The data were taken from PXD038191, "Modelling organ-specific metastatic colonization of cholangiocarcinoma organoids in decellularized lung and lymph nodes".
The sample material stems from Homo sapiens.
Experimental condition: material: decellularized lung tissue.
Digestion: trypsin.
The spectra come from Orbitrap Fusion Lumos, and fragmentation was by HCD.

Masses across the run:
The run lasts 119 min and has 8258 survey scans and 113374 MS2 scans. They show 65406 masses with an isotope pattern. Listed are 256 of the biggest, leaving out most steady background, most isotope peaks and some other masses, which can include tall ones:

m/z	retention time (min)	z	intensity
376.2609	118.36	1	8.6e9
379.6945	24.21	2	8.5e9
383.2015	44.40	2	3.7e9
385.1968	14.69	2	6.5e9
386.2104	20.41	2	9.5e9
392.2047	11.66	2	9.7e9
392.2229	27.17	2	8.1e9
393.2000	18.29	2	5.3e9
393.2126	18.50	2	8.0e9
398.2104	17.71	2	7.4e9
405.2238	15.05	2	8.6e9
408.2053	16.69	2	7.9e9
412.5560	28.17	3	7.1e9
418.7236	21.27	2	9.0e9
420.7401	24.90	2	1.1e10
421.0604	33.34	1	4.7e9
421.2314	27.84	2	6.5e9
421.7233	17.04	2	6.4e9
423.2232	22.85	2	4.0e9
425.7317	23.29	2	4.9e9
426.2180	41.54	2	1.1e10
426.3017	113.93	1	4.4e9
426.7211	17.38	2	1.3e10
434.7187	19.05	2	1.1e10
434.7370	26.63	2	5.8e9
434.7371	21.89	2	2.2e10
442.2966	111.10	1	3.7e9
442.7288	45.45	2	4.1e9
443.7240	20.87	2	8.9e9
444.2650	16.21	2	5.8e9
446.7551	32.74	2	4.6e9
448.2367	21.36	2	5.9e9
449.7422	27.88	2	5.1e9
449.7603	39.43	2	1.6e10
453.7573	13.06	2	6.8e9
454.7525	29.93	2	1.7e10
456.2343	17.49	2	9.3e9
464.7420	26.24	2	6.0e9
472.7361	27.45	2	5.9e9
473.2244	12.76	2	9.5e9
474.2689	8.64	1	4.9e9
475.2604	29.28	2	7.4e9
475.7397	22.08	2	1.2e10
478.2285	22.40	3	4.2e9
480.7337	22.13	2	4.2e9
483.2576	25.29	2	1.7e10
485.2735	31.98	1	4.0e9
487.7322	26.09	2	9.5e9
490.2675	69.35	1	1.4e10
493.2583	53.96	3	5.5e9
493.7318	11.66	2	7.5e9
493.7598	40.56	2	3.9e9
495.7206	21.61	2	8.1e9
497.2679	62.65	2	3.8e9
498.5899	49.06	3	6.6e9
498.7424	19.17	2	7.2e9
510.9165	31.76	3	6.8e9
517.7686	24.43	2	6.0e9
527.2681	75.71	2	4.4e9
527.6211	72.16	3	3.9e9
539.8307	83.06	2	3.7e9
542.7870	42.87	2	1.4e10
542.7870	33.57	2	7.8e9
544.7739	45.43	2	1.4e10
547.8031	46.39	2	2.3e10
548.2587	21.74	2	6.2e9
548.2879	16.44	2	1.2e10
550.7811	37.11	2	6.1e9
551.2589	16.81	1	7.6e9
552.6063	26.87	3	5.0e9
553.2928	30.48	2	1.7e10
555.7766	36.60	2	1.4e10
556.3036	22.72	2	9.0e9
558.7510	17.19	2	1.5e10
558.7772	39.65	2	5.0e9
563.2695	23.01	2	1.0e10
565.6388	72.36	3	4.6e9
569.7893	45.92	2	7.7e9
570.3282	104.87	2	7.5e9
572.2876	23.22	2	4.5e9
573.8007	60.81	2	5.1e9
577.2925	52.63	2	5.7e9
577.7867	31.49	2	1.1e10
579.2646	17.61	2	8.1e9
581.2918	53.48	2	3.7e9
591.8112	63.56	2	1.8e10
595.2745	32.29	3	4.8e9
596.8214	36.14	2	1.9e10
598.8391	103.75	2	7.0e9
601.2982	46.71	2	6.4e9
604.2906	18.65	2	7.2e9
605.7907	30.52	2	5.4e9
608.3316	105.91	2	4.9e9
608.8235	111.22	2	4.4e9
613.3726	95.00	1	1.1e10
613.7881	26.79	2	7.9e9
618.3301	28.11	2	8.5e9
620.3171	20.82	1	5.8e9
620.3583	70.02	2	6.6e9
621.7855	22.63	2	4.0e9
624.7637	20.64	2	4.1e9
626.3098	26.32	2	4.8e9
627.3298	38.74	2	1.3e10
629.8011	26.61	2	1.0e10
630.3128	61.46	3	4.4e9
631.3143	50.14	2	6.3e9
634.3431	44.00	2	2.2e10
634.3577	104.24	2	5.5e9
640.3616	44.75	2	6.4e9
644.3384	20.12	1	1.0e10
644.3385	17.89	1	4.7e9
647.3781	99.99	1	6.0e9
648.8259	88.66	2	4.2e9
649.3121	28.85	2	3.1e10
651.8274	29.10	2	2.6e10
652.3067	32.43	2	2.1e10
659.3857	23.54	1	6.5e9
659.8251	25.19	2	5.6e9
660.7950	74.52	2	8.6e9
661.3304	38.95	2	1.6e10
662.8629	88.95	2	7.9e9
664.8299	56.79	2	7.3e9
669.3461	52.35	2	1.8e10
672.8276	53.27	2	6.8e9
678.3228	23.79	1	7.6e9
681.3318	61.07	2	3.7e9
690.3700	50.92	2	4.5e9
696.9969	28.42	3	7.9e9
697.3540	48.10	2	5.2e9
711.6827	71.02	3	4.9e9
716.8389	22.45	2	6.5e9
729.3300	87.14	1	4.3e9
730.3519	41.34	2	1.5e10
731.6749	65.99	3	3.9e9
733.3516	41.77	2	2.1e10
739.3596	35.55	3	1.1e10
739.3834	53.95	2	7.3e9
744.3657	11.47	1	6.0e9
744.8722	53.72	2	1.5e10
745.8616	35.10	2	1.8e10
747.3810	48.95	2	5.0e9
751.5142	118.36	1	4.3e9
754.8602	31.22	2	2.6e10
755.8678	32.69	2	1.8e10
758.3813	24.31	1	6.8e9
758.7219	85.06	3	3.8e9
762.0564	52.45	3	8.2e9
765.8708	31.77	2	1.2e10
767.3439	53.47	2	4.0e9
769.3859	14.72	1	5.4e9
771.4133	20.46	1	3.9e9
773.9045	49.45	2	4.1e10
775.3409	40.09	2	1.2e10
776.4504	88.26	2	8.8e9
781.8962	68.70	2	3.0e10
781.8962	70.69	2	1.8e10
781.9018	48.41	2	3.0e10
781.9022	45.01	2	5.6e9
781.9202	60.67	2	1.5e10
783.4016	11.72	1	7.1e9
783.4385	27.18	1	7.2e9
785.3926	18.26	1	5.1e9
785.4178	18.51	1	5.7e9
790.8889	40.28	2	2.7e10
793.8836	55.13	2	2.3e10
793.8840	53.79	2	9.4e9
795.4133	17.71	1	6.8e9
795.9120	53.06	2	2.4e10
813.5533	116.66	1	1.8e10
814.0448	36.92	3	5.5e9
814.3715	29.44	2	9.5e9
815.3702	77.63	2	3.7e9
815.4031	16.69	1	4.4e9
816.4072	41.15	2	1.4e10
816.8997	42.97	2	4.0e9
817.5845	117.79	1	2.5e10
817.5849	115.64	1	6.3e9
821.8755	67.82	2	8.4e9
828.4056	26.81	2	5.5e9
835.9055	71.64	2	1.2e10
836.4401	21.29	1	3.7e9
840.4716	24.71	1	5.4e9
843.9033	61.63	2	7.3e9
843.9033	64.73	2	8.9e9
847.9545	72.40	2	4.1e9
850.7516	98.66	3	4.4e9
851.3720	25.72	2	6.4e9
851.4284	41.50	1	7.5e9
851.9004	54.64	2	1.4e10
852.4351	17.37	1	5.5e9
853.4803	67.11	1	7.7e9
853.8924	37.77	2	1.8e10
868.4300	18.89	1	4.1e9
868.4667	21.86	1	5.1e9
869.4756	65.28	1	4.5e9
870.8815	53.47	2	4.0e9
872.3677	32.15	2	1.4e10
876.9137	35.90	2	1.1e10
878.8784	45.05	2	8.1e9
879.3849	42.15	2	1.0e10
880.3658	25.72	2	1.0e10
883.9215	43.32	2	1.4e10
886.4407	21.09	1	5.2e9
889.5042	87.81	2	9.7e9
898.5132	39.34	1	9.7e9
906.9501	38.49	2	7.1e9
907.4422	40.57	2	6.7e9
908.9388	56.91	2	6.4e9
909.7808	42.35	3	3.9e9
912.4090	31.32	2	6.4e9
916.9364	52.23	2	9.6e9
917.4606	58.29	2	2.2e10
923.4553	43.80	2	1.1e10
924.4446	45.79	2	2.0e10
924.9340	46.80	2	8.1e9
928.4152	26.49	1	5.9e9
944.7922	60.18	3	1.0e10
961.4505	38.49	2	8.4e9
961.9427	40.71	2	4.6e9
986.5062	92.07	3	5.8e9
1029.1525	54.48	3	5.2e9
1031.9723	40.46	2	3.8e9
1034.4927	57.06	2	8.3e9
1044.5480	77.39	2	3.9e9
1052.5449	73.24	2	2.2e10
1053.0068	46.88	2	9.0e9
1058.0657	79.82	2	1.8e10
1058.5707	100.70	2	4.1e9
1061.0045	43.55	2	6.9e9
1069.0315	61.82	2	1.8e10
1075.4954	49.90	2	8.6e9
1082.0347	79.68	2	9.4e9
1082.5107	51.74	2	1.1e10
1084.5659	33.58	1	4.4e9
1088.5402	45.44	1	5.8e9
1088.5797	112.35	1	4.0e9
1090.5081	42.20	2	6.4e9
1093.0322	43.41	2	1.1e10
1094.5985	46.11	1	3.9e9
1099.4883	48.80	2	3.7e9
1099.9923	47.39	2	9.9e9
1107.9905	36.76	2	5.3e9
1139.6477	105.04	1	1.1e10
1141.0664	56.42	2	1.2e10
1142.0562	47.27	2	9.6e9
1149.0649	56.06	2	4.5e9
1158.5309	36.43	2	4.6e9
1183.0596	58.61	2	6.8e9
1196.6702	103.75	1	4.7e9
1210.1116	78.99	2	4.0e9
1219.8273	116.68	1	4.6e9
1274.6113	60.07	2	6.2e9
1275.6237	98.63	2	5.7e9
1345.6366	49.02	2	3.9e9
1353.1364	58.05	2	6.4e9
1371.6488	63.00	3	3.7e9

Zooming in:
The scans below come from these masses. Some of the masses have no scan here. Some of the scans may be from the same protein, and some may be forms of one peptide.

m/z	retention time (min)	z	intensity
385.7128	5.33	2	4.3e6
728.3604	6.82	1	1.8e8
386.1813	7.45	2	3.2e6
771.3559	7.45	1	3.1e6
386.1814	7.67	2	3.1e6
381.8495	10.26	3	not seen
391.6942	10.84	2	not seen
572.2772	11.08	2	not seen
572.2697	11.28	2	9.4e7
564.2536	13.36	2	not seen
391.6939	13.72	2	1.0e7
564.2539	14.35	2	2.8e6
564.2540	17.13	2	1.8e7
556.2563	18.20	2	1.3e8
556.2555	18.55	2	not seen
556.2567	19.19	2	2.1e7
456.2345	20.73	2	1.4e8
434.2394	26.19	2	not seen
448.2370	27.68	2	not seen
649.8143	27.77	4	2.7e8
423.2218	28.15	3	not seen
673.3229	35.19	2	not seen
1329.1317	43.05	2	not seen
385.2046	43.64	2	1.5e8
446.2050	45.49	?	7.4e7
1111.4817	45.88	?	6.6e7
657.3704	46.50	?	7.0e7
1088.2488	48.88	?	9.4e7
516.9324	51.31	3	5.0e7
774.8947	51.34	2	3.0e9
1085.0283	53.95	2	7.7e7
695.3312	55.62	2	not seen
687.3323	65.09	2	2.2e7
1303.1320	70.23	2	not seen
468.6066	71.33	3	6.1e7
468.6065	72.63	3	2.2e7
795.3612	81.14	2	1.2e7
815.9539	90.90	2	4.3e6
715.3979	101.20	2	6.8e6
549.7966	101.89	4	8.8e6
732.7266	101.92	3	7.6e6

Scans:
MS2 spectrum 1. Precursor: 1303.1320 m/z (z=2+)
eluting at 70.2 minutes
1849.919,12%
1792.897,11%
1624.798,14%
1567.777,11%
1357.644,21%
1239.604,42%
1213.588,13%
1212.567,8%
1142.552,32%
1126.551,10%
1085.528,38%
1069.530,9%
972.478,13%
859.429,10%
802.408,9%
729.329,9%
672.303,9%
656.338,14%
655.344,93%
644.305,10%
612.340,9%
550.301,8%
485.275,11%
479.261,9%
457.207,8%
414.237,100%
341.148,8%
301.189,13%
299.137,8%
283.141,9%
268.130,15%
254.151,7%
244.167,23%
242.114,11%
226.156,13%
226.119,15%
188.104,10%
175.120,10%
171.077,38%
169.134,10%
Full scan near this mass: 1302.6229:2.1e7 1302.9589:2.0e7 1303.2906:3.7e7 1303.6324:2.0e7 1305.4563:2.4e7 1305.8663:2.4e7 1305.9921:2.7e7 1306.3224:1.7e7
Interpreted peaks: 244.167 is y2, 301.189 is y3, 414.237 is y4, 485.275 is y5, 655.344 is y7, 802.408 is y8, 859.429 is y9, 972.478 is y10, 1085.528 is y11, 1142.552 is y12, 1213.588 is y13, 1357.644 is y15, 1567.777 is y17, 1624.798 is y18, 1792.897 is y20, 1849.919 is y21, 226.156 is y2-H2O, 171.077 is internal GP[Oxidation], 226.119 is internal GPA, 242.114 is internal AGP[Oxidation], 254.151 is internal VGP, 268.130 is internal P[Oxidation]GP, 283.141 is internal GPAG, 299.137 is internal GAP[Oxidation]G, 341.148 is internal GP[Oxidation]P[Oxidation]G, 479.261 is internal PVGPAG
First choice: GSDGSVGPVGPAGPIGSAGP[Oxidation]P[Oxidation]GFP[Oxidation]GAP[Oxidation]GPK
Reliability: medium
Protein: Collagen alpha-2(I) chain (COL1A2, P08123), if the peptide is right

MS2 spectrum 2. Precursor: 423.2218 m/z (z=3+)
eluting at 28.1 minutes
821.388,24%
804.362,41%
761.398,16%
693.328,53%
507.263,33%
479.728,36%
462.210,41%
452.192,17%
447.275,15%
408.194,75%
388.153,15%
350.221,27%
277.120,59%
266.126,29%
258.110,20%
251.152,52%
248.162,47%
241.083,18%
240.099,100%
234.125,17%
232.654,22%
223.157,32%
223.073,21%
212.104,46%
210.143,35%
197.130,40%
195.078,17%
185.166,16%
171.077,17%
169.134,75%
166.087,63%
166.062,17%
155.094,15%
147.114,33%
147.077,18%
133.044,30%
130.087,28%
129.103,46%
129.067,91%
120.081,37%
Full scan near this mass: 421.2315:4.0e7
Interpreted peaks: 147.114 is y1, 248.162 is y2, 408.194 is y3, 507.263 is y4, 693.328 is y6, 821.388 is y7, 479.728 is y8(2+), 197.130 is b2, 447.275 is b4, 761.398 is b7, 129.103 is y1-H2O, 130.087 is y1-NH3, 804.362 is y7-NH3, 169.134 is a2, 350.221 is internal VLH, 452.192 is internal HQGE, 133.044 is imm. C(cam)
First choice: PVLHQGEVC[Carbamidomethyl]TK
Reliability: high
Protein: Dickkopf-related protein 2 (DKK2, Q9UBU2)

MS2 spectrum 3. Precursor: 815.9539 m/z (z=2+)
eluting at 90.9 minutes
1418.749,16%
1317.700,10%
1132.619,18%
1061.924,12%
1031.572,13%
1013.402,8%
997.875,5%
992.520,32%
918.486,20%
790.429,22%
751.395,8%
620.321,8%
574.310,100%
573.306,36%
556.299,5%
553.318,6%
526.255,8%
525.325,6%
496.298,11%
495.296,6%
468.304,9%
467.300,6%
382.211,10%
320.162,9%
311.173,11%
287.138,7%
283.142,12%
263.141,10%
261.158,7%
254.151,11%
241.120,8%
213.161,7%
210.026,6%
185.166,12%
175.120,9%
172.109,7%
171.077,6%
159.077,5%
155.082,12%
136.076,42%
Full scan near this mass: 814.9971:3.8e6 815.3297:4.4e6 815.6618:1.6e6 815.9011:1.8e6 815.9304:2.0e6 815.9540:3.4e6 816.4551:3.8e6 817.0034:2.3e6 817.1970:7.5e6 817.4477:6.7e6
Interpreted peaks: 175.120 is y1, 620.321 is y5, 790.429 is y7, 918.486 is y8, 1031.572 is y9, 1132.619 is y10, 1317.700 is y12, 1418.749 is y13, 213.161 is b2, 185.166 is a2, 287.138 is internal TGQ
First choice: VITGQTLQGLSNLMR
Reliability: high
Protein: Matrix-remodeling-associated protein 5 (MXRA5, Q9NR99)

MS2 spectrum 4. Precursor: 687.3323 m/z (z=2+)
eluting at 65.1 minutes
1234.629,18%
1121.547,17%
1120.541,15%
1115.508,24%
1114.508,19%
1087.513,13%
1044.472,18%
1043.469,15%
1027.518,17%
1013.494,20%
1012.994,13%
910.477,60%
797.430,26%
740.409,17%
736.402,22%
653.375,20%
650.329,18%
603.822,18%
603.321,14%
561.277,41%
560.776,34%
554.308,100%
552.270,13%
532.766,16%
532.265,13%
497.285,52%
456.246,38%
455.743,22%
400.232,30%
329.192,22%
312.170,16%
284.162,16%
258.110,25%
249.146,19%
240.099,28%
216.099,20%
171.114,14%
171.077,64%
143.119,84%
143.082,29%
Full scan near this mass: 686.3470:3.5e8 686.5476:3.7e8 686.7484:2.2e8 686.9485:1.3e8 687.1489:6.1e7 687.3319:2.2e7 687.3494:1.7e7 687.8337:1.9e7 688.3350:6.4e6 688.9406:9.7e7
Interpreted peaks: 736.402 is y8, 1027.518 is y10, 216.099 is b3
First choice: SAGMYQGLAFGGSK
Reliability: low
Protein: Dickkopf-related protein 2 (DKK2, Q9UBU2), if the peptide is right

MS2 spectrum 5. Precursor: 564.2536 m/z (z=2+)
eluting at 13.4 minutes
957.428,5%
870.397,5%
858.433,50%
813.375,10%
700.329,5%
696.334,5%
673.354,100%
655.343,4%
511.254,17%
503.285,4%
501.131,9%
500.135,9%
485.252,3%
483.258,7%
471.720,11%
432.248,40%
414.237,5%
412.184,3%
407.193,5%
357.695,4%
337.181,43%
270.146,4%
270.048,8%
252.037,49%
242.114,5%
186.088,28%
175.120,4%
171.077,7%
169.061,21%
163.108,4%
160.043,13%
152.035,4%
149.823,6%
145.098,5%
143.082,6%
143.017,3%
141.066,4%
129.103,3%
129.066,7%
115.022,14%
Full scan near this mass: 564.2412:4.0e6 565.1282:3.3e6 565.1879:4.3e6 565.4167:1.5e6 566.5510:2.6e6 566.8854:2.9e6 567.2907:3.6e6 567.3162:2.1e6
Interpreted peaks: 700.329 is y7, 813.375 is y8, 407.193 is y8(2+), 870.397 is y9, 957.428 is y10, 171.077 is b2, 129.103 is y1-H2O, 143.082 is a2
First choice: GP[Oxidation]SGP[Oxidation]P[Oxidation]GPDGNK
Reliability: very low
Protein: Collagen alpha-2(I) chain (COL1A2, P08123), if the peptide is right

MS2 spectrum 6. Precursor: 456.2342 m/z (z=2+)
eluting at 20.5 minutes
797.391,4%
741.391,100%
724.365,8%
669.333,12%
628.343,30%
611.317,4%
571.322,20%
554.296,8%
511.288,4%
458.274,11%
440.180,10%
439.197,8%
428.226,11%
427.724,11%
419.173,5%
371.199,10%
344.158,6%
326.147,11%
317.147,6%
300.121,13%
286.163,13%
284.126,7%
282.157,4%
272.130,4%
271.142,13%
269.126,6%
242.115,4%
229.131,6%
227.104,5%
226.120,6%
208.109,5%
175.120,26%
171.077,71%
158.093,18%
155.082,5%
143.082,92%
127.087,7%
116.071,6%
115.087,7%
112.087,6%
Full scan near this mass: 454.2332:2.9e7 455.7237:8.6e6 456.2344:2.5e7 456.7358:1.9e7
Interpreted peaks: 175.120 is y1, 458.274 is y4, 571.322 is y5, 286.163 is y5(2+), 628.343 is y6, 741.391 is y7, 371.199 is y7(2+), 427.724 is y8(2+), 171.077 is b2, 284.126 is b3, 158.093 is y1-NH3, 554.296 is y5-NH3, 611.317 is y6-NH3, 724.365 is y7-NH3, 143.082 is a2, 227.104 is internal P[Oxidation]P[Oxidation], 112.087 is imm. R-NH3, 428.226 is y8(2+) iso1
First choice: GP[Oxidation]P[Oxidation]GP[Oxidation]P[Oxidation]GIR
Reliability: very low
Alternatives: GP[Oxidation]P[Oxidation]GP[Oxidation]P[Oxidation]GLR (very low)
Leucine and isoleucine cannot be told apart here.
Protein: Collagen alpha-2(I) chain (COL1A2, P08123) (or a close relative), if the peptide is right

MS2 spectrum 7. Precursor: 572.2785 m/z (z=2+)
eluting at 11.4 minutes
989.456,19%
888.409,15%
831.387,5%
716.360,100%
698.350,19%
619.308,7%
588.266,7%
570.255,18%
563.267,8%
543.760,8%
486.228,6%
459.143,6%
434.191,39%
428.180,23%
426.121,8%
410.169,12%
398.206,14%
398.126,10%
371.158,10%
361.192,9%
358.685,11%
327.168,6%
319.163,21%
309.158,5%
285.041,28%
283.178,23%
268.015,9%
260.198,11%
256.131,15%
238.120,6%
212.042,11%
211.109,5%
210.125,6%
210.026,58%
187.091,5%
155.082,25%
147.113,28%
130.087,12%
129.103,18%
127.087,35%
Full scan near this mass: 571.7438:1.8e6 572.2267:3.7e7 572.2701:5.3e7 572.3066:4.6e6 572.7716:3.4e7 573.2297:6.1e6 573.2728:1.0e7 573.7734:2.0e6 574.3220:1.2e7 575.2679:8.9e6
Interpreted peaks: 147.113 is y1, 319.163 is y3, 434.191 is y4, 619.308 is y6, 716.360 is y7, 358.685 is y7(2+), 831.387 is y8, 888.409 is y9, 989.456 is y10, 543.760 is y11(2+), 155.082 is b2, 256.131 is b3, 428.180 is b5, 129.103 is y1-H2O, 130.087 is y1-NH3, 698.350 is y7-H2O, 486.228 is y10-H2O(2+), 238.120 is b3-H2O, 410.169 is b5-H2O, 127.087 is a2, 563.267 is p-H2O(2+), 283.178 is internal PGK, 371.158 is internal PTGD, 398.206 is internal DPGK, 570.255 is internal PGKN[Deamidated]GD
First choice: GPTGDPGKN[Deamidated]GDK
Reliability: medium
Protein: Collagen alpha-2(I) chain (COL1A2, P08123), if the peptide is right

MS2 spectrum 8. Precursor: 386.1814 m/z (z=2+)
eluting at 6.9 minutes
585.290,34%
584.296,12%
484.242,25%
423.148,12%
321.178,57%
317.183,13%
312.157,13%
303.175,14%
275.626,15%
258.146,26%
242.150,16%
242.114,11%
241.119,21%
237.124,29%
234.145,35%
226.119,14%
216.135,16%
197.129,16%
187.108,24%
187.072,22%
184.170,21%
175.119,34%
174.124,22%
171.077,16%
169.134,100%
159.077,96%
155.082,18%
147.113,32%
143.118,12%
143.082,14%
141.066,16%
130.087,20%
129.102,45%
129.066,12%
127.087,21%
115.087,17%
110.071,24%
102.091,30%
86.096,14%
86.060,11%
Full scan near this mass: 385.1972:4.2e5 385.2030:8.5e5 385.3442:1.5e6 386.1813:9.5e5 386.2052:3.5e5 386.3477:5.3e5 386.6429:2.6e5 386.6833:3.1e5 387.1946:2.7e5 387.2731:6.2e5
Interpreted peaks: 147.113 is y1, 234.145 is y2, 321.178 is y3, 484.242 is y4, 585.290 is y5, 187.072 is b2, 129.102 is y1-H2O, 130.087 is y1-NH3, 216.135 is y2-H2O, 159.077 is a2
First choice: DATYSSK
Reliability: high
Protein: Dickkopf-related protein 2 (DKK2, Q9UBU2)

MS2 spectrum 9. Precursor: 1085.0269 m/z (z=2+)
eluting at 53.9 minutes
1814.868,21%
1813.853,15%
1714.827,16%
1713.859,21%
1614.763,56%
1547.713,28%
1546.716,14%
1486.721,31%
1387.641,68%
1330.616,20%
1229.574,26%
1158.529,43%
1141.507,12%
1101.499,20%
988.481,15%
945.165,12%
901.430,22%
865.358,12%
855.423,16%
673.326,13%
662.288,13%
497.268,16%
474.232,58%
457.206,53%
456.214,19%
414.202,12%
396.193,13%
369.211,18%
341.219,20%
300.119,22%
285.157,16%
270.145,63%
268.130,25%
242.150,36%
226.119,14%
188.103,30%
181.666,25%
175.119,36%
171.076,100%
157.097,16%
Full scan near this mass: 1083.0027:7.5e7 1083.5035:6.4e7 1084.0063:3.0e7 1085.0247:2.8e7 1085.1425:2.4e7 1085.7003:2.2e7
Interpreted peaks: 175.119 is y1, 474.232 is y4, 901.430 is y9, 988.481 is y10, 1101.499 is y11, 1158.529 is y12, 1229.574 is y13, 1330.616 is y14, 1387.641 is y15, 1486.721 is y16, 1614.763 is y18, 1713.859 is y19, 300.119 is b3, 456.214 is b5, 457.206 is y4-NH3, 1141.507 is y12-NH3, 157.097 is internal GV, 171.076 is internal P[Oxidation]G, 270.145 is internal P[Oxidation]GV, 285.157 is internal GAVG, 369.211 is internal P[Oxidation]GVV, 497.268 is internal P[Oxidation]GVVGA
First choice: GEP[Oxidation]GVVGAVGTAGP[Oxidation]SGP[Oxidation]SGLP[Oxidation]GER
Reliability: medium
Protein: Collagen alpha-2(I) chain (COL1A2, P08123), if the peptide is right

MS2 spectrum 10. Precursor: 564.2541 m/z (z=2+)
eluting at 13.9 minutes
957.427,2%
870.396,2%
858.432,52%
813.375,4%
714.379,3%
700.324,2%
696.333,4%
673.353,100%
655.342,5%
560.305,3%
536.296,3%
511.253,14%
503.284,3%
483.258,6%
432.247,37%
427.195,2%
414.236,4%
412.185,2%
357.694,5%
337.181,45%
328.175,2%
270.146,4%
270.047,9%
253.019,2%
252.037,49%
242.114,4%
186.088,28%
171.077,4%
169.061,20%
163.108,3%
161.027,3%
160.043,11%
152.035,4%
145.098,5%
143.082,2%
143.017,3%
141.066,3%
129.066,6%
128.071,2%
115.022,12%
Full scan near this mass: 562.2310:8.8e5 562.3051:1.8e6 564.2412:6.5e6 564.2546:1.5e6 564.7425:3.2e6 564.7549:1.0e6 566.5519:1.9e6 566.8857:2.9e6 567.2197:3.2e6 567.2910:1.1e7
Interpreted peaks: nothing assigned
First choice: none found

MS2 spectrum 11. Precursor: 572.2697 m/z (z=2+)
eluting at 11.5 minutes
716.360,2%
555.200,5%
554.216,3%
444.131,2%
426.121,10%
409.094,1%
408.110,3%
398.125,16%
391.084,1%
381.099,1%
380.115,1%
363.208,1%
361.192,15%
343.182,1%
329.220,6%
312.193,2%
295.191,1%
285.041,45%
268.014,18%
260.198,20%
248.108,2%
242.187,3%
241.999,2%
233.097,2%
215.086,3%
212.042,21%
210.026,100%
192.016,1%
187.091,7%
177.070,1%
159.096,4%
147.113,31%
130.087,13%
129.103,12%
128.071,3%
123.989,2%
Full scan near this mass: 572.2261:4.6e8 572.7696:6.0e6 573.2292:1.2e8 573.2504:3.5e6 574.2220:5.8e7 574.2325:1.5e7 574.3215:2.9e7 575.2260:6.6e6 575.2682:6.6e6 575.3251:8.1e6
Interpreted peaks: nothing assigned
First choice: unassigned

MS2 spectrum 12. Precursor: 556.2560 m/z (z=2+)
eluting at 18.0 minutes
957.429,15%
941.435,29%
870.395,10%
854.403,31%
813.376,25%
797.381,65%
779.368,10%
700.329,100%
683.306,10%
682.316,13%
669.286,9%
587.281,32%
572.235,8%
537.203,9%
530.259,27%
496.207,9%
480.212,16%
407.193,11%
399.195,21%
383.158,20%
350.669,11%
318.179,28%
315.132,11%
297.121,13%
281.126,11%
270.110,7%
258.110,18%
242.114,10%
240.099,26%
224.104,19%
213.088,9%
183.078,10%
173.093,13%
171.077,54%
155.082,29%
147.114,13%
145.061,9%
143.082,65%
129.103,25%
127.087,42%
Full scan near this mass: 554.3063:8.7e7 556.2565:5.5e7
Interpreted peaks: 147.114 is y1, 318.179 is y3, 530.259 is y5, 587.281 is y6, 700.329 is y7, 350.669 is y7(2+), 797.381 is y8, 399.195 is y8(2+), 854.403 is y9, 941.435 is y10, 171.077 is b2, 258.110 is b3, 315.132 is b4, 129.103 is y1-H2O, 682.316 is y7-H2O, 683.306 is y7-NH3, 779.368 is y8-H2O, 240.099 is b3-H2O, 297.121 is b4-H2O, 143.082 is a2, 127.087 is internal GP-CO, 145.061 is internal SG, 155.082 is internal GP, 213.088 is internal PD, 224.104 is internal SGP-H2O, 242.114 is internal SGP, 270.110 is internal GPD, 383.158 is internal P[Oxidation]GPD, 480.212 is internal PP[Oxidation]GPD
First choice: GP[Oxidation]SGPP[Oxidation]GPDGNK
Reliability: medium
Protein: Collagen alpha-2(I) chain (COL1A2, P08123), if the peptide is right

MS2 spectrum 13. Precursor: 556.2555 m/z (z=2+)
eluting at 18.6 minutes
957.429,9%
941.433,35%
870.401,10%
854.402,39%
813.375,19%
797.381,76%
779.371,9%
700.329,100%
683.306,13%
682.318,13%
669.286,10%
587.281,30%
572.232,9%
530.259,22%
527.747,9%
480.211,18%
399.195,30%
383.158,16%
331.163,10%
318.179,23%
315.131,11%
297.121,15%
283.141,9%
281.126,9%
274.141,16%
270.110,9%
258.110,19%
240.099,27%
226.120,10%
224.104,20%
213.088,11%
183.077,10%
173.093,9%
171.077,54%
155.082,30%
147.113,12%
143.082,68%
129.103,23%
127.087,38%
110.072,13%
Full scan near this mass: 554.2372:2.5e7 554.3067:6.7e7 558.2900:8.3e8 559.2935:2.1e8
Interpreted peaks: 147.113 is y1, 318.179 is y3, 530.259 is y5, 587.281 is y6, 700.329 is y7, 797.381 is y8, 399.195 is y8(2+), 854.402 is y9, 941.433 is y10, 527.747 is y11(2+), 171.077 is b2, 258.110 is b3, 315.131 is b4, 129.103 is y1-H2O, 682.318 is y7-H2O, 683.306 is y7-NH3, 779.371 is y8-H2O, 240.099 is b3-H2O, 297.121 is b4-H2O, 143.082 is a2, 127.087 is internal GP-CO, 155.082 is internal GP, 213.088 is internal PD, 270.110 is internal GPD, 383.158 is internal P[Oxidation]GPD, 480.211 is internal PP[Oxidation]GPD
First choice: GP[Oxidation]SGPP[Oxidation]GPDGNK
Reliability: medium
Protein: Collagen alpha-2(I) chain (COL1A2, P08123), if the peptide is right

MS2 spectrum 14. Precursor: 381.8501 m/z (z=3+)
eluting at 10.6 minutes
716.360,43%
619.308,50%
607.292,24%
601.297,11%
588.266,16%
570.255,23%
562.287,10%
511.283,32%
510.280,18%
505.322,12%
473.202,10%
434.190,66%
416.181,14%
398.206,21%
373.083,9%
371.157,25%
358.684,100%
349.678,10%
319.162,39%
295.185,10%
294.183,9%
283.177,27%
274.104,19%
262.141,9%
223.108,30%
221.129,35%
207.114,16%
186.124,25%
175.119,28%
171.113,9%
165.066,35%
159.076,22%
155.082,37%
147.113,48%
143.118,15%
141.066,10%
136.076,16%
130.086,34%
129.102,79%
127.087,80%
Interpreted peaks: 147.113 is y1, 262.141 is y2, 319.162 is y3, 434.190 is y4, 562.287 is y5, 619.308 is y6, 716.360 is y7, 358.684 is y7(2+), 155.082 is b2, 129.102 is y1-H2O, 130.086 is y1-NH3, 416.181 is y4-H2O, 601.297 is y6-H2O, 349.678 is y7-H2O(2+), 127.087 is a2, 141.066 is internal TG-H2O, 159.076 is internal TG, 186.124 is internal GK, 274.104 is internal TGD, 283.177 is internal PGK, 371.157 is internal PTGD, 398.206 is internal DPGK, 570.255 is internal PGKN[Deamidated]GD
First choice: GPTGDPGKN[Deamidated]GDK
Reliability: high
Protein: Collagen alpha-2(I) chain (COL1A2, P08123)

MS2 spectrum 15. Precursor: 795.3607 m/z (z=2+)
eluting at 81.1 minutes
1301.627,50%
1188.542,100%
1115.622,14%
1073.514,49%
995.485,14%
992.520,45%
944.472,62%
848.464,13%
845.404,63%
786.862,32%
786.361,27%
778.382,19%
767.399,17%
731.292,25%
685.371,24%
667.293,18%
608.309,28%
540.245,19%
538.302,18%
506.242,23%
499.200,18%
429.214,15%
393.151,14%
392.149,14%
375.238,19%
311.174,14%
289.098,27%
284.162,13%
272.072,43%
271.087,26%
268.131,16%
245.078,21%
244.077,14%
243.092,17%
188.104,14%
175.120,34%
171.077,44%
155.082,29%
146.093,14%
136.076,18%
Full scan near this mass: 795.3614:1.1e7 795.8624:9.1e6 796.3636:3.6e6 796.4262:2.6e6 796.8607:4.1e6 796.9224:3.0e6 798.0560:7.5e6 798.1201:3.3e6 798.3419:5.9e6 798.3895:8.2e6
Interpreted peaks: 175.120 is y1, 375.238 is y3, 538.302 is y4, 685.371 is y5, 845.404 is y6, 944.472 is y7, 1073.514 is y8, 1188.542 is y9, 1301.627 is y10, 289.098 is b2, 271.087 is b2-H2O, 272.072 is b2-NH3, 499.200 is b4-H2O, 786.361 is p-H2O(2+), 245.078 is internal N[Deamidated]E, 136.076 is imm. Y, 786.862 is p-H2O(2+) iso1
First choice: QC[Carbamidomethyl]LN[Deamidated]EVC[Carbamidomethyl]FYSLR
Reliability: high
Protein: Microfibrillar-associated protein 2 (MFAP2, P55001)

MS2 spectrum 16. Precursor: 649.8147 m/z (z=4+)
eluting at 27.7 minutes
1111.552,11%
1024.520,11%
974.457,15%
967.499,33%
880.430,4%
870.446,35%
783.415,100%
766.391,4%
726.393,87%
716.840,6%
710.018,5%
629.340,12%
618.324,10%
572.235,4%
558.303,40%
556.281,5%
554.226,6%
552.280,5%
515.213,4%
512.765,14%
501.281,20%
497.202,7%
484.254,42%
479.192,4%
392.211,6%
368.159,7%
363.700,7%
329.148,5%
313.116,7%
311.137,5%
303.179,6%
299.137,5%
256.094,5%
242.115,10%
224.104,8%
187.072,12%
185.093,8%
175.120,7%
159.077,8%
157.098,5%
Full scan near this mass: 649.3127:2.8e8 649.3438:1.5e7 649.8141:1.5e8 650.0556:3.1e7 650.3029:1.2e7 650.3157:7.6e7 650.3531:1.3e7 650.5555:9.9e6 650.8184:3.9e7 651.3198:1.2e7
Interpreted peaks: nothing assigned
First choice: none found
Seems to contain ions of: GESGPSGPAGPTGAR (2+, m/z 649.31): 175.120 is y1, 187.072 is b2, 303.179 is y3, 501.281 is y5, 515.213 is b6, 558.303 is y6, 572.235 is b7, 629.340 is y7, 726.393 is y8, 783.415 is y9, 870.446 is y10, 967.499 is y11, 1024.520 is y12, 1111.552 is y13

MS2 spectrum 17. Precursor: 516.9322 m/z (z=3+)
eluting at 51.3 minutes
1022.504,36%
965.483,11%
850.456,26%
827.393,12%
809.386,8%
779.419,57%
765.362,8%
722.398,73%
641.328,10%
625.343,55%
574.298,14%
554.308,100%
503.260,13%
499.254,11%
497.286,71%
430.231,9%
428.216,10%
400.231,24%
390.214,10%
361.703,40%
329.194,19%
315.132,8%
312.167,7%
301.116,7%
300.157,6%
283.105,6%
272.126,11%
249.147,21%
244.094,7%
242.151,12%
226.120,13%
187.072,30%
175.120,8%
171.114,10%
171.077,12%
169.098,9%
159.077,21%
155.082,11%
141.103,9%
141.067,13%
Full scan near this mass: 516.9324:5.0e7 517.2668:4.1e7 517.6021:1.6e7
Interpreted peaks: 175.120 is y1, 329.194 is y3, 400.231 is y4, 497.286 is y5, 249.147 is y5(2+), 554.308 is y6, 625.343 is y7, 722.398 is y8, 361.703 is y8(2+), 779.419 is y9, 390.214 is y9(2+), 850.456 is y10, 965.483 is y11, 1022.504 is y12, 187.072 is b2, 300.157 is b3, 428.216 is b5, 827.393 is b10, 312.167 is y3-NH3, 809.386 is b10-H2O, 159.077 is a2, 141.103 is internal PA-CO, 155.082 is internal GP, 169.098 is internal PA, 171.114 is internal IG, 226.120 is internal AGP, 242.151 is internal IGA, 244.094 is internal GN[Deamidated]A, 272.126 is internal VGN[Deamidated], 301.116 is internal GN[Deamidated]AG
First choice: GEIGAVGN[Deamidated]AGPAGPAGPR
Reliability: high
Protein: Collagen alpha-2(I) chain (COL1A2, P08123)

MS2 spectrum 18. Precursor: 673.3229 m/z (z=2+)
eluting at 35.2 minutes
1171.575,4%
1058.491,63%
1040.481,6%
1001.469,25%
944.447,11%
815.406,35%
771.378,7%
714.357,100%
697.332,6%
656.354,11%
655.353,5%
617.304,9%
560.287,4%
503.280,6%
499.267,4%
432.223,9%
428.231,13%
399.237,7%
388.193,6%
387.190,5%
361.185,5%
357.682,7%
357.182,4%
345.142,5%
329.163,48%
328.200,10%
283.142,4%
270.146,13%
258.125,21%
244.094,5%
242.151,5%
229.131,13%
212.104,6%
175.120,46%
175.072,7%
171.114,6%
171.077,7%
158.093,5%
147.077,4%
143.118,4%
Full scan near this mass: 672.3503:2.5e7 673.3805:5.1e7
Interpreted peaks: 175.120 is y1, 361.185 is y3, 432.223 is y4, 560.287 is y5, 617.304 is y6, 714.357 is y7, 357.682 is y7(2+), 815.406 is y8, 944.447 is y9, 1001.469 is y10, 1058.491 is y11, 1171.575 is y12, 175.072 is b2, 158.093 is y1-NH3, 697.332 is y7-NH3, 1040.481 is y11-H2O, 270.146 is b3-H2O, 147.077 is a2, 143.118 is internal LG-CO, 171.114 is internal LG, 244.094 is internal GGE, 283.142 is internal PGQ, 345.142 is internal GGET
First choice: SSLGGETPGQAAN[Deamidated]R
Reliability: high
Protein: Dickkopf-related protein 2 (DKK2, Q9UBU2)

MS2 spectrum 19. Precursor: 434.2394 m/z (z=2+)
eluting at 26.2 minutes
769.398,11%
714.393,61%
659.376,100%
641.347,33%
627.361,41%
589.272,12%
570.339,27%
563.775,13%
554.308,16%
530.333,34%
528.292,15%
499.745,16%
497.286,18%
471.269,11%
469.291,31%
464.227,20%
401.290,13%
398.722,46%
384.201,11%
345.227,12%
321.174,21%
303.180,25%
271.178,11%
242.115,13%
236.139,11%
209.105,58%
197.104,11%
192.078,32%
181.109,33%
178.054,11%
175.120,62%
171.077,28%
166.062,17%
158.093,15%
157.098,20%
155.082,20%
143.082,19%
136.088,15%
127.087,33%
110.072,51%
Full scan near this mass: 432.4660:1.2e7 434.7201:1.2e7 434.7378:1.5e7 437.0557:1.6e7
Interpreted peaks: 175.120 is y1, 401.290 is y3, 530.333 is y4, 659.376 is y5, 398.722 is y6(2+), 209.105 is b2, 158.093 is y1-NH3, 271.178 is y2-NH3, 181.109 is a2, 110.072 is imm. H
First choice: AHEELLR
Reliability: high
Protein: Microfibrillar-associated protein 2 (MFAP2, P55001)

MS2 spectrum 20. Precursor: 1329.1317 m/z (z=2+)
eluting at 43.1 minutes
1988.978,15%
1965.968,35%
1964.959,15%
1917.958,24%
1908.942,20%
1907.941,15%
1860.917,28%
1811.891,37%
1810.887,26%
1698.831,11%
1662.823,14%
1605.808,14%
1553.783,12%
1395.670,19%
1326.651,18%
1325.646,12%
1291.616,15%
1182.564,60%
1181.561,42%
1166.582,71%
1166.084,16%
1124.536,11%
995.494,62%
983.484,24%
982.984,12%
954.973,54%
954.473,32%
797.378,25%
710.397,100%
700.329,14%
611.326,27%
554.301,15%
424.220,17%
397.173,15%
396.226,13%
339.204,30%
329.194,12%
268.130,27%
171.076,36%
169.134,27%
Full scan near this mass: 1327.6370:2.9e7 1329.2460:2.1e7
Interpreted peaks: 700.329 is y7, 797.378 is y8, 1395.670 is y15, 1605.808 is y17, 1662.823 is y18, 1917.958 is y21, 1988.978 is y22, 268.130 is b3, 1860.917 is b22, 1291.616 is y29-H2O(2+), 1698.831 is b20-H2O
First choice: GPP[Oxidation]GESGAAGPTGPIGSRGPSGPP[Oxidation]GPDGNK
Reliability: very low
Alternatives: GP[Oxidation]PGESGAAGPTGPIGSRGPSGPP[Oxidation]GPDGNK (very low)
These differ only in where the modification sits.
Protein: Collagen alpha-2(I) chain (COL1A2, P08123), if the peptide is right

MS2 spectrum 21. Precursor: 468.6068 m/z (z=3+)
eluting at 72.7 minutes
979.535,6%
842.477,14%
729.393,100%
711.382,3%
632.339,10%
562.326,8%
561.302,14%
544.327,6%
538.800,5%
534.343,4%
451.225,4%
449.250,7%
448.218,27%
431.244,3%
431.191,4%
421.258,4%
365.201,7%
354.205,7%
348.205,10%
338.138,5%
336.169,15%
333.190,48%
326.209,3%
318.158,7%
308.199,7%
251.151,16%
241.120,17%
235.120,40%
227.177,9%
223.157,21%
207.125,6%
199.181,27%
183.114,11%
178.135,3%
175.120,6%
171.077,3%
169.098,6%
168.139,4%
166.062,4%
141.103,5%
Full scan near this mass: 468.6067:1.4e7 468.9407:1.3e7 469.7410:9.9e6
Interpreted peaks: 175.120 is y1, 333.190 is y3, 448.218 is y4, 561.302 is y5, 632.339 is y6, 729.393 is y7, 365.201 is y7(2+), 842.477 is y8, 979.535 is y9, 538.800 is y10(2+), 227.177 is b2, 431.191 is y4-NH3, 711.382 is y7-H2O, 544.327 is b5-H2O, 199.181 is a2, 141.103 is internal PA-CO, 169.098 is internal PA, 207.125 is internal PH-CO, 223.157 is internal HI-CO, 235.120 is internal PH, 251.151 is internal HI, 318.158 is internal TPH-H2O, 336.169 is internal TPH, 348.205 is internal PHI, 449.250 is internal LTPH
First choice: ILTPHIPALDGTR
Reliability: high
Protein: Dickkopf-related protein 2 (DKK2, Q9UBU2)

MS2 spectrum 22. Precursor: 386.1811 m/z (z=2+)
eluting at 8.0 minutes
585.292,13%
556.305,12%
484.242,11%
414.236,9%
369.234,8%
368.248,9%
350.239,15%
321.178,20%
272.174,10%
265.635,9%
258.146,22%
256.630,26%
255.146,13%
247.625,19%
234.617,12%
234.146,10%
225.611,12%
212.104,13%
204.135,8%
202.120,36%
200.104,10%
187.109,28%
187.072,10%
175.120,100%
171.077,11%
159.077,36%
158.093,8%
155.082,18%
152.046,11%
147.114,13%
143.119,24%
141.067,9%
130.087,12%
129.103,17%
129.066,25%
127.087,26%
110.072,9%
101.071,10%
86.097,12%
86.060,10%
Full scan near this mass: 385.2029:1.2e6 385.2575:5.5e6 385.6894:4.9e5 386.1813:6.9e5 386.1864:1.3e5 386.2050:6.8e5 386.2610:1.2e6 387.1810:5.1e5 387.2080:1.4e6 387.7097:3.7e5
Same precursor as scan 8. Recurring here: that scan's b2, y1, y2, y3, y4 and y5.
Interpreted peaks: 147.114 is y1, 234.146 is y2, 321.178 is y3, 484.242 is y4, 585.292 is y5, 187.072 is b2, 129.103 is y1-H2O, 130.087 is y1-NH3, 159.077 is a2
First choice: DATYSSK
Reliability: high
Protein: Dickkopf-related protein 2 (DKK2, Q9UBU2)

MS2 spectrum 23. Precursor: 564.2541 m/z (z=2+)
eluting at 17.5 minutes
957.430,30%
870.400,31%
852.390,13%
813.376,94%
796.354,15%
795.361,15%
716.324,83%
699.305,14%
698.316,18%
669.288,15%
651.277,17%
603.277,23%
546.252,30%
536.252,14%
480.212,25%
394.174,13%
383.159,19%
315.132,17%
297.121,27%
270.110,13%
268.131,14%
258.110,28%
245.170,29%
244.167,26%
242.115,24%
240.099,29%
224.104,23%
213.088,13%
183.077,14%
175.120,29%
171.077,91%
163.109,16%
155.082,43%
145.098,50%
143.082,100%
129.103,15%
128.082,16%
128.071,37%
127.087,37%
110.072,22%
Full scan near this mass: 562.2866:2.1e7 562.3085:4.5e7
Interpreted peaks: 546.252 is y5, 603.277 is y6, 716.324 is y7, 813.376 is y8, 870.400 is y9, 957.430 is y10, 171.077 is b2, 258.110 is b3, 315.132 is b4, 129.103 is y1-H2O, 698.316 is y7-H2O, 795.361 is y8-H2O, 796.354 is y8-NH3, 852.390 is y9-H2O, 240.099 is b3-H2O, 297.121 is b4-H2O, 394.174 is b5-H2O, 143.082 is a2, 127.087 is internal GP-CO, 155.082 is internal GP, 224.104 is internal SGP-H2O, 242.115 is internal SGP, 268.131 is internal GPP[Oxidation]
First choice: GP[Oxidation]SGPP[Oxidation]GP[Oxidation]DGNK
Reliability: medium
Protein: Collagen alpha-2(I) chain (COL1A2, P08123), if the peptide is right

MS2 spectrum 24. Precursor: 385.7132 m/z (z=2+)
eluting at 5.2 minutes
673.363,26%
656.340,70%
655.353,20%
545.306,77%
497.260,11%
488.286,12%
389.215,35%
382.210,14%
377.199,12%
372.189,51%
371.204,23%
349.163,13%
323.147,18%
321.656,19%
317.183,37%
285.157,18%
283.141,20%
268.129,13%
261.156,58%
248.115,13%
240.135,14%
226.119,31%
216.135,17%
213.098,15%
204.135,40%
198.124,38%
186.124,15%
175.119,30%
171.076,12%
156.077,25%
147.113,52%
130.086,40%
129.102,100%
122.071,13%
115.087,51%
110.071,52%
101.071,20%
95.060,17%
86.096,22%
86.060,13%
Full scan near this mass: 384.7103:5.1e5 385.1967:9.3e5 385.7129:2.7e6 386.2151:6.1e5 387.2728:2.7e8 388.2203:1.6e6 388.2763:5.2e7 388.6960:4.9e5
Interpreted peaks: 147.113 is y1, 204.135 is y2, 261.156 is y3, 389.215 is y4, 488.286 is y5, 545.306 is y6, 673.363 is y7, 226.119 is b2, 283.141 is b3, 382.210 is b4, 129.102 is y1-H2O, 130.086 is y1-NH3, 186.124 is y2-H2O, 371.204 is y4-H2O, 372.189 is y4-NH3, 656.340 is y7-NH3, 198.124 is a2, 377.199 is p-NH3(2+), 285.157 is internal QGV, 101.071 is imm. Q
First choice: PQGVQGGK
Reliability: high
Protein: Collagen alpha-2(I) chain (COL1A2, P08123)

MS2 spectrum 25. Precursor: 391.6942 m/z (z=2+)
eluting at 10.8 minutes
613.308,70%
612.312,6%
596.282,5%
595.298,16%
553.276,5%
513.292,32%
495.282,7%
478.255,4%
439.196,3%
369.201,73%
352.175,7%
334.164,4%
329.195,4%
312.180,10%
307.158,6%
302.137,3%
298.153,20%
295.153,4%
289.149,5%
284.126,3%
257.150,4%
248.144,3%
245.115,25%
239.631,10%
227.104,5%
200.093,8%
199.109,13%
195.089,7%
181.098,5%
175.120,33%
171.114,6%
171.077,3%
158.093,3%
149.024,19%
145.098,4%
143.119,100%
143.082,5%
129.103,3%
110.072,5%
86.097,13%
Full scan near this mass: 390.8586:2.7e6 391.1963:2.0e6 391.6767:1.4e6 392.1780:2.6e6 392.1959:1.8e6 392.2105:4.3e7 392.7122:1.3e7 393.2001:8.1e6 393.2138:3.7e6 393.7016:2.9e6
Interpreted peaks: 175.120 is y1, 329.195 is y3, 612.312 is y6, 171.077 is b2, 284.126 is b3, 158.093 is y1-NH3, 143.082 is a2
First choice: GP[Oxidation]P[Oxidation]GP[Oxidation]PGR
Reliability: very low
Alternatives: GP[Oxidation]P[Oxidation]GPP[Oxidation]GR (very low)
These differ only in where the modification sits.
Protein: Collagen alpha-2(I) chain (COL1A2, P08123) (or a close relative), if the peptide is right

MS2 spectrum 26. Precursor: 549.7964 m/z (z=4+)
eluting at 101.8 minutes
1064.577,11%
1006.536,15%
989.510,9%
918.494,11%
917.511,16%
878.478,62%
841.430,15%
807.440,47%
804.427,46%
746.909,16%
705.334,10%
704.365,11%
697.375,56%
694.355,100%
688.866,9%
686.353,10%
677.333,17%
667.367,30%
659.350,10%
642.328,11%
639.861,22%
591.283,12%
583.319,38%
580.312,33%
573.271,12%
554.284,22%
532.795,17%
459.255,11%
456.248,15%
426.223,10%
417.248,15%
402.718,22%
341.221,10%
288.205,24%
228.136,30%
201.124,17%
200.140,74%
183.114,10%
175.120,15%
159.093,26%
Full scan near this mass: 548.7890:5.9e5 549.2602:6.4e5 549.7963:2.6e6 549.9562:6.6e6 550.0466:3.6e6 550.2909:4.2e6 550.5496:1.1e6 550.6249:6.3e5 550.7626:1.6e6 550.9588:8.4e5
Interpreted peaks: 175.120 is y1, 426.223 is y3, 554.284 is y4, 667.367 is y5, 804.427 is y6, 402.718 is y6(2+), 917.511 is y7, 459.255 is y7(2+), 1064.577 is y8, 532.795 is y8(2+), 583.319 is y9(2+), 639.861 is y10(2+), 697.375 is y11(2+), 746.909 is y12(2+), 591.283 is b6, 704.365 is b7, 688.866 is y11-NH3(2+), 573.271 is b6-H2O, 686.353 is b7-H2O
First choice: LGSFEGLVN[Deamidated]LTFIHLQHNR
Reliability: high
Protein: Lumican (LUM, P51884)

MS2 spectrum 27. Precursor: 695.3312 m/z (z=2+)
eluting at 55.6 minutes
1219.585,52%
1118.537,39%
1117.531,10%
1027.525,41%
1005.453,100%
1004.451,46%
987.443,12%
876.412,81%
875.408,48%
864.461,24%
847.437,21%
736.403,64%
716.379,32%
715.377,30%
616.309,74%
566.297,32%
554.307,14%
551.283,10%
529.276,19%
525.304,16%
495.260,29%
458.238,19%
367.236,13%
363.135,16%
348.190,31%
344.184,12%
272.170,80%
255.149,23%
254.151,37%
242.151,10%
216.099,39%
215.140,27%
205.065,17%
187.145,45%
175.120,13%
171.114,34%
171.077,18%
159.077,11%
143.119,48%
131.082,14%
Interpreted peaks: 348.190 is y4, 495.260 is y5, 566.297 is y6, 736.403 is y8, 864.461 is y9, 1027.525 is y10, 159.077 is b2, 216.099 is b3, 363.135 is b4, 847.437 is y9-NH3, 131.082 is a2, 242.151 is internal GLA
First choice: SAGM[Oxidation]YQGLAFGGSK
Reliability: high
Protein: Dickkopf-related protein 2 (DKK2, Q9UBU2)
Probable co-eluting peptide: AVTLEC[Carbamidomethyl]VSAGEPR (2+, m/z 694.85): 171.114 is b2, 175.120 is y1, 458.238 is y4, 529.276 is y5, 616.309 is y6, 715.377 is y7, 875.408 is y8, 1004.451 is y9, 1117.531 is b11

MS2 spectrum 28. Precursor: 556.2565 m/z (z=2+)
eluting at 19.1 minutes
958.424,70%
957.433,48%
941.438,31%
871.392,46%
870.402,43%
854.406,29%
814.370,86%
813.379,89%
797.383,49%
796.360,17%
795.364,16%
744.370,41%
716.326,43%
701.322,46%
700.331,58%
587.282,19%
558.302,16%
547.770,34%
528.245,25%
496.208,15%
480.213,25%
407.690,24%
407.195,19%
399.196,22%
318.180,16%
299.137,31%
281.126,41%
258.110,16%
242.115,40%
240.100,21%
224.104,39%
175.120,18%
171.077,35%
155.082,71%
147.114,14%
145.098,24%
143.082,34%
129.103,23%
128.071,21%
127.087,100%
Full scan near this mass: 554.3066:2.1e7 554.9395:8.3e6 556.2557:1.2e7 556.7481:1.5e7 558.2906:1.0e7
Interpreted peaks: 147.114 is y1, 318.180 is y3, 587.282 is y6, 700.331 is y7, 813.379 is y8, 407.195 is y8(2+), 870.402 is y9, 957.433 is y10, 155.082 is b2, 242.115 is b3, 299.137 is b4, 129.103 is y1-H2O, 795.364 is y8-H2O, 796.360 is y8-NH3, 224.104 is b3-H2O, 281.126 is b4-H2O, 127.087 is a2, 143.082 is internal GP[Oxidation]-CO, 171.077 is internal GP[Oxidation], 240.100 is internal SGP[Oxidation]-H2O, 258.110 is internal SGP[Oxidation], 496.208 is internal P[Oxidation]P[Oxidation]GPD
First choice: GPSGP[Oxidation]P[Oxidation]GPDGNK
Reliability: low
Alternatives: GPSGPP[Oxidation]GP[Oxidation]DGNK (very low)
These differ only in where the modification sits.
Protein: Collagen alpha-2(I) chain (COL1A2, P08123), if the peptide is right

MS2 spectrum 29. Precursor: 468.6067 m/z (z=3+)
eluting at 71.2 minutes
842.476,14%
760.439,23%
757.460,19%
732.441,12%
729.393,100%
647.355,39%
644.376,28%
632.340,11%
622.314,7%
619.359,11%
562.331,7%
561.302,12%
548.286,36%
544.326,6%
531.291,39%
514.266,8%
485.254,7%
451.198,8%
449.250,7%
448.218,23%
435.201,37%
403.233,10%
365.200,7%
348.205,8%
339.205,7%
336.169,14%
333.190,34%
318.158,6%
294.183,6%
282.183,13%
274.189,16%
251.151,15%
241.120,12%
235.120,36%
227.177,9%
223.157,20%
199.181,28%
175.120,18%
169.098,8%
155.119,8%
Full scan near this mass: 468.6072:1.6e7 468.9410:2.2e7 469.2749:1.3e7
Same precursor as scan 21. Recurring here: scan 21's y1, y3, y4, y5, y6, y7, y7(2+) and y8.
Interpreted peaks: 175.120 is y1, 333.190 is y3, 448.218 is y4, 561.302 is y5, 632.340 is y6, 729.393 is y7, 365.200 is y7(2+), 842.476 is y8, 227.177 is b2, 544.326 is b5-H2O, 199.181 is a2, 282.183 is internal IPA, 318.158 is internal TPH-H2O, 336.169 is internal TPH, 348.205 is internal PHI, 449.250 is internal LTPH
First choice: ILTPHIPALDGTR
Reliability: high
Protein: Dickkopf-related protein 2 (DKK2, Q9UBU2)

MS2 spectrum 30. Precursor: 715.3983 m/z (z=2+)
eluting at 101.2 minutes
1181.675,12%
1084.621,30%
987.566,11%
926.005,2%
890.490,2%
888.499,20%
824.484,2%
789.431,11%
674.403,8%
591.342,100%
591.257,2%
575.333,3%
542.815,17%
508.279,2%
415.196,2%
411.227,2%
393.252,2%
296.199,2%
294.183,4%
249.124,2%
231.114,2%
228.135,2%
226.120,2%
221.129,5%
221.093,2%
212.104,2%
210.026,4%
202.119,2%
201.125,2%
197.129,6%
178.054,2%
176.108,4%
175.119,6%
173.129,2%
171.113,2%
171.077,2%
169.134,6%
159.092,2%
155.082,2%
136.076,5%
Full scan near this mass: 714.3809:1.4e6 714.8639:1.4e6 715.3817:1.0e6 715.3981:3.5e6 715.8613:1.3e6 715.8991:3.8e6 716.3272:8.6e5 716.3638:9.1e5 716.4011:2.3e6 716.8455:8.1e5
Interpreted peaks: 175.119 is y1, 575.333 is y4, 674.403 is y5, 789.431 is y6, 888.499 is y7, 987.566 is y8, 1084.621 is y9, 542.815 is y9(2+), 1181.675 is y10, 591.342 is y10(2+), 249.124 is b2, 231.114 is b2-H2O, 221.129 is a2, 169.134 is internal PV-CO, 173.129 is internal VT-CO, 197.129 is internal PV, 201.125 is internal VT, 294.183 is internal PPV, 296.199 is internal PVV, 393.252 is internal PPVV, 411.227 is internal PVVN[Deamidated], 508.279 is internal PPVVN[Deamidated], 159.092 is imm. W
First choice: FTPPVVN[Deamidated]VTWLR
Reliability: high
Protein: HLA class II histocompatibility antigen, DR alpha chain (HLA-DRA, P01903)

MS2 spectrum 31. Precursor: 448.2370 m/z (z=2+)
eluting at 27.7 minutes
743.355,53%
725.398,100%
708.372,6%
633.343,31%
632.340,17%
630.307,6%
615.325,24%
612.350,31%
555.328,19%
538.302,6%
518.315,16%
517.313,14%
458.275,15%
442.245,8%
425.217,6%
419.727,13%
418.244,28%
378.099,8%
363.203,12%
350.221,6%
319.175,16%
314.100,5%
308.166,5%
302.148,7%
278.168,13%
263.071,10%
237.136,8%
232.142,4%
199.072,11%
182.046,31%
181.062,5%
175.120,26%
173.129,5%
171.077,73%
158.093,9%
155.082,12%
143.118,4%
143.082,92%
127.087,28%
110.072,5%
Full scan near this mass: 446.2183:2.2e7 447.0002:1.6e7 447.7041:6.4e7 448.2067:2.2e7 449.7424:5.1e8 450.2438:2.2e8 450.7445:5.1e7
Interpreted peaks: 175.120 is y1, 458.275 is y4, 555.328 is y5, 278.168 is y5(2+), 612.350 is y6, 725.398 is y7, 363.203 is y7(2+), 419.727 is y8(2+), 171.077 is b2, 158.093 is y1-NH3, 538.302 is y5-NH3, 708.372 is y7-NH3, 143.082 is a2, 127.087 is internal GP-CO, 155.082 is internal GP
First choice: GP[Oxidation]P[Oxidation]GPP[Oxidation]GIR
Reliability: very low
Alternatives: GP[Oxidation]P[Oxidation]GPP[Oxidation]GLR (very low)
Leucine and isoleucine cannot be told apart here.
Protein: Collagen alpha-2(I) chain (COL1A2, P08123) (or a close relative), if the peptide is right

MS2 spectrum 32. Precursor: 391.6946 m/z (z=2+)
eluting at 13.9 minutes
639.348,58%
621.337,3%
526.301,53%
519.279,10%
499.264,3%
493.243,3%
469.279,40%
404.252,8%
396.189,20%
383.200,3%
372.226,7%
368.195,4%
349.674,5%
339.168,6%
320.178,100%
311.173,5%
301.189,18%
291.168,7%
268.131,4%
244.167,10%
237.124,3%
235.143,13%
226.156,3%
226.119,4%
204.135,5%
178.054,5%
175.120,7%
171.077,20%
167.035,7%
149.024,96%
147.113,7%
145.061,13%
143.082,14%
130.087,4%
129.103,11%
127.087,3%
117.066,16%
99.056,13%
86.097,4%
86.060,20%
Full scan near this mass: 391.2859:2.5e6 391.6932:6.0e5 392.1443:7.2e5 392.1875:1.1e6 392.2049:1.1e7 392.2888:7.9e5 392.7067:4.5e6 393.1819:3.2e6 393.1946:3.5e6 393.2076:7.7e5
Interpreted peaks: nothing assigned
First choice: unknown

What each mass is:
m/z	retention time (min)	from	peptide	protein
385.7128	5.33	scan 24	PQGVQGGK	COL1A2
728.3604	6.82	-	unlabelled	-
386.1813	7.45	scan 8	DATYSSK	DKK2
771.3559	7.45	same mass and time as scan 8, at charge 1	DATYSSK	DKK2
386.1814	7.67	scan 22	DATYSSK	DKK2
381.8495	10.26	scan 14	GPTGDPGKN[Deamidated]GDK	COL1A2
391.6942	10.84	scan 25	GP[Oxidation]P[Oxidation]GP[Oxidation]PGR (only a guess)	COL1A2 (or a close relative), if the peptide is right
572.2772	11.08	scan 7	GPTGDPGKN[Deamidated]GDK (uncertain)	COL1A2, if the peptide is right
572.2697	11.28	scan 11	unlabelled	-
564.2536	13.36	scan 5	GP[Oxidation]SGP[Oxidation]P[Oxidation]GPDGNK (only a guess)	COL1A2, if the peptide is right
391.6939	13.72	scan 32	unlabelled	-
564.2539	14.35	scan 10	unlabelled	-
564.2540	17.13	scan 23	GP[Oxidation]SGPP[Oxidation]GP[Oxidation]DGNK (uncertain)	COL1A2, if the peptide is right
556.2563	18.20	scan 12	GP[Oxidation]SGPP[Oxidation]GPDGNK (uncertain)	COL1A2, if the peptide is right
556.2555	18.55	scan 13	GP[Oxidation]SGPP[Oxidation]GPDGNK (uncertain)	COL1A2, if the peptide is right
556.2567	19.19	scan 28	GPSGP[Oxidation]P[Oxidation]GPDGNK (uncertain)	COL1A2, if the peptide is right
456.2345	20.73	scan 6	GP[Oxidation]P[Oxidation]GP[Oxidation]P[Oxidation]GIR (only a guess)	COL1A2 (or a close relative), if the peptide is right
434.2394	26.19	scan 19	AHEELLR	MFAP2
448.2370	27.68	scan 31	GP[Oxidation]P[Oxidation]GPP[Oxidation]GIR (only a guess)	COL1A2 (or a close relative), if the peptide is right
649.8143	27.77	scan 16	unlabelled	-
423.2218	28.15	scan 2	PVLHQGEVC[Carbamidomethyl]TK	DKK2
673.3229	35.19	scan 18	SSLGGETPGQAAN[Deamidated]R	DKK2
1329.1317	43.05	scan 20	GPP[Oxidation]GESGAAGPTGPIGSRGPSGPP[Oxidation]GPDGNK (only a guess)	COL1A2, if the peptide is right
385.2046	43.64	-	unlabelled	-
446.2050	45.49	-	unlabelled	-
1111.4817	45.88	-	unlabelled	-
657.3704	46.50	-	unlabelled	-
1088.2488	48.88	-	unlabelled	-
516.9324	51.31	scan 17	GEIGAVGN[Deamidated]AGPAGPAGPR	COL1A2
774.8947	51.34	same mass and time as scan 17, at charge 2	GEIGAVGN[Deamidated]AGPAGPAGPR	COL1A2
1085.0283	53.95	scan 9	GEP[Oxidation]GVVGAVGTAGP[Oxidation]SGP[Oxidation]SGLP[Oxidation]GER (uncertain)	COL1A2, if the peptide is right
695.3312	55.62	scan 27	SAGM[Oxidation]YQGLAFGGSK	DKK2
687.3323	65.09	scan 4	SAGMYQGLAFGGSK (uncertain)	DKK2, if the peptide is right
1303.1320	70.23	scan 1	GSDGSVGPVGPAGPIGSAGP[Oxidation]P[Oxidation]GFP[Oxidation]GAP[Oxidation]GPK (uncertain)	COL1A2, if the peptide is right
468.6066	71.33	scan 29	ILTPHIPALDGTR	DKK2
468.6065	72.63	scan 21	ILTPHIPALDGTR	DKK2
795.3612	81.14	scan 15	QC[Carbamidomethyl]LN[Deamidated]EVC[Carbamidomethyl]FYSLR	MFAP2
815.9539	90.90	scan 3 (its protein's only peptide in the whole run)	VITGQTLQGLSNLMR	MXRA5 (rests on one peptide)
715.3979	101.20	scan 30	FTPPVVN[Deamidated]VTWLR	HLA-DRA
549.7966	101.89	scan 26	LGSFEGLVN[Deamidated]LTFIHLQHNR	LUM
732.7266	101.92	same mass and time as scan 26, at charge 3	LGSFEGLVN[Deamidated]LTFIHLQHNR	LUM

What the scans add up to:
- Scans 2, 8, 18, 21, 22, 27 and 29: 5 peptides of Dickkopf-related protein 2 (DKK2, Q9UBU2). These scans cover residues 40-67, 134-146, 206-216 and 244-250 of its 259 residues. Scan 4 may belong here too.
- Scans 14, 17 and 24: 3 peptides of Collagen alpha-2(I) chain (COL1A2, P08123). These scans cover residues 265-282, 499-510 and 536-543 of its 1366 residues. Scans 1, 5, 6, 7, 9, 12, 13, 20, 23, 25, 28 and 31 may belong here too.
- Scans 15 and 19: 2 peptides of Microfibrillar-associated protein 2 (MFAP2, P55001). These scans cover residues 116-127 and 143-149 of its 183 residues.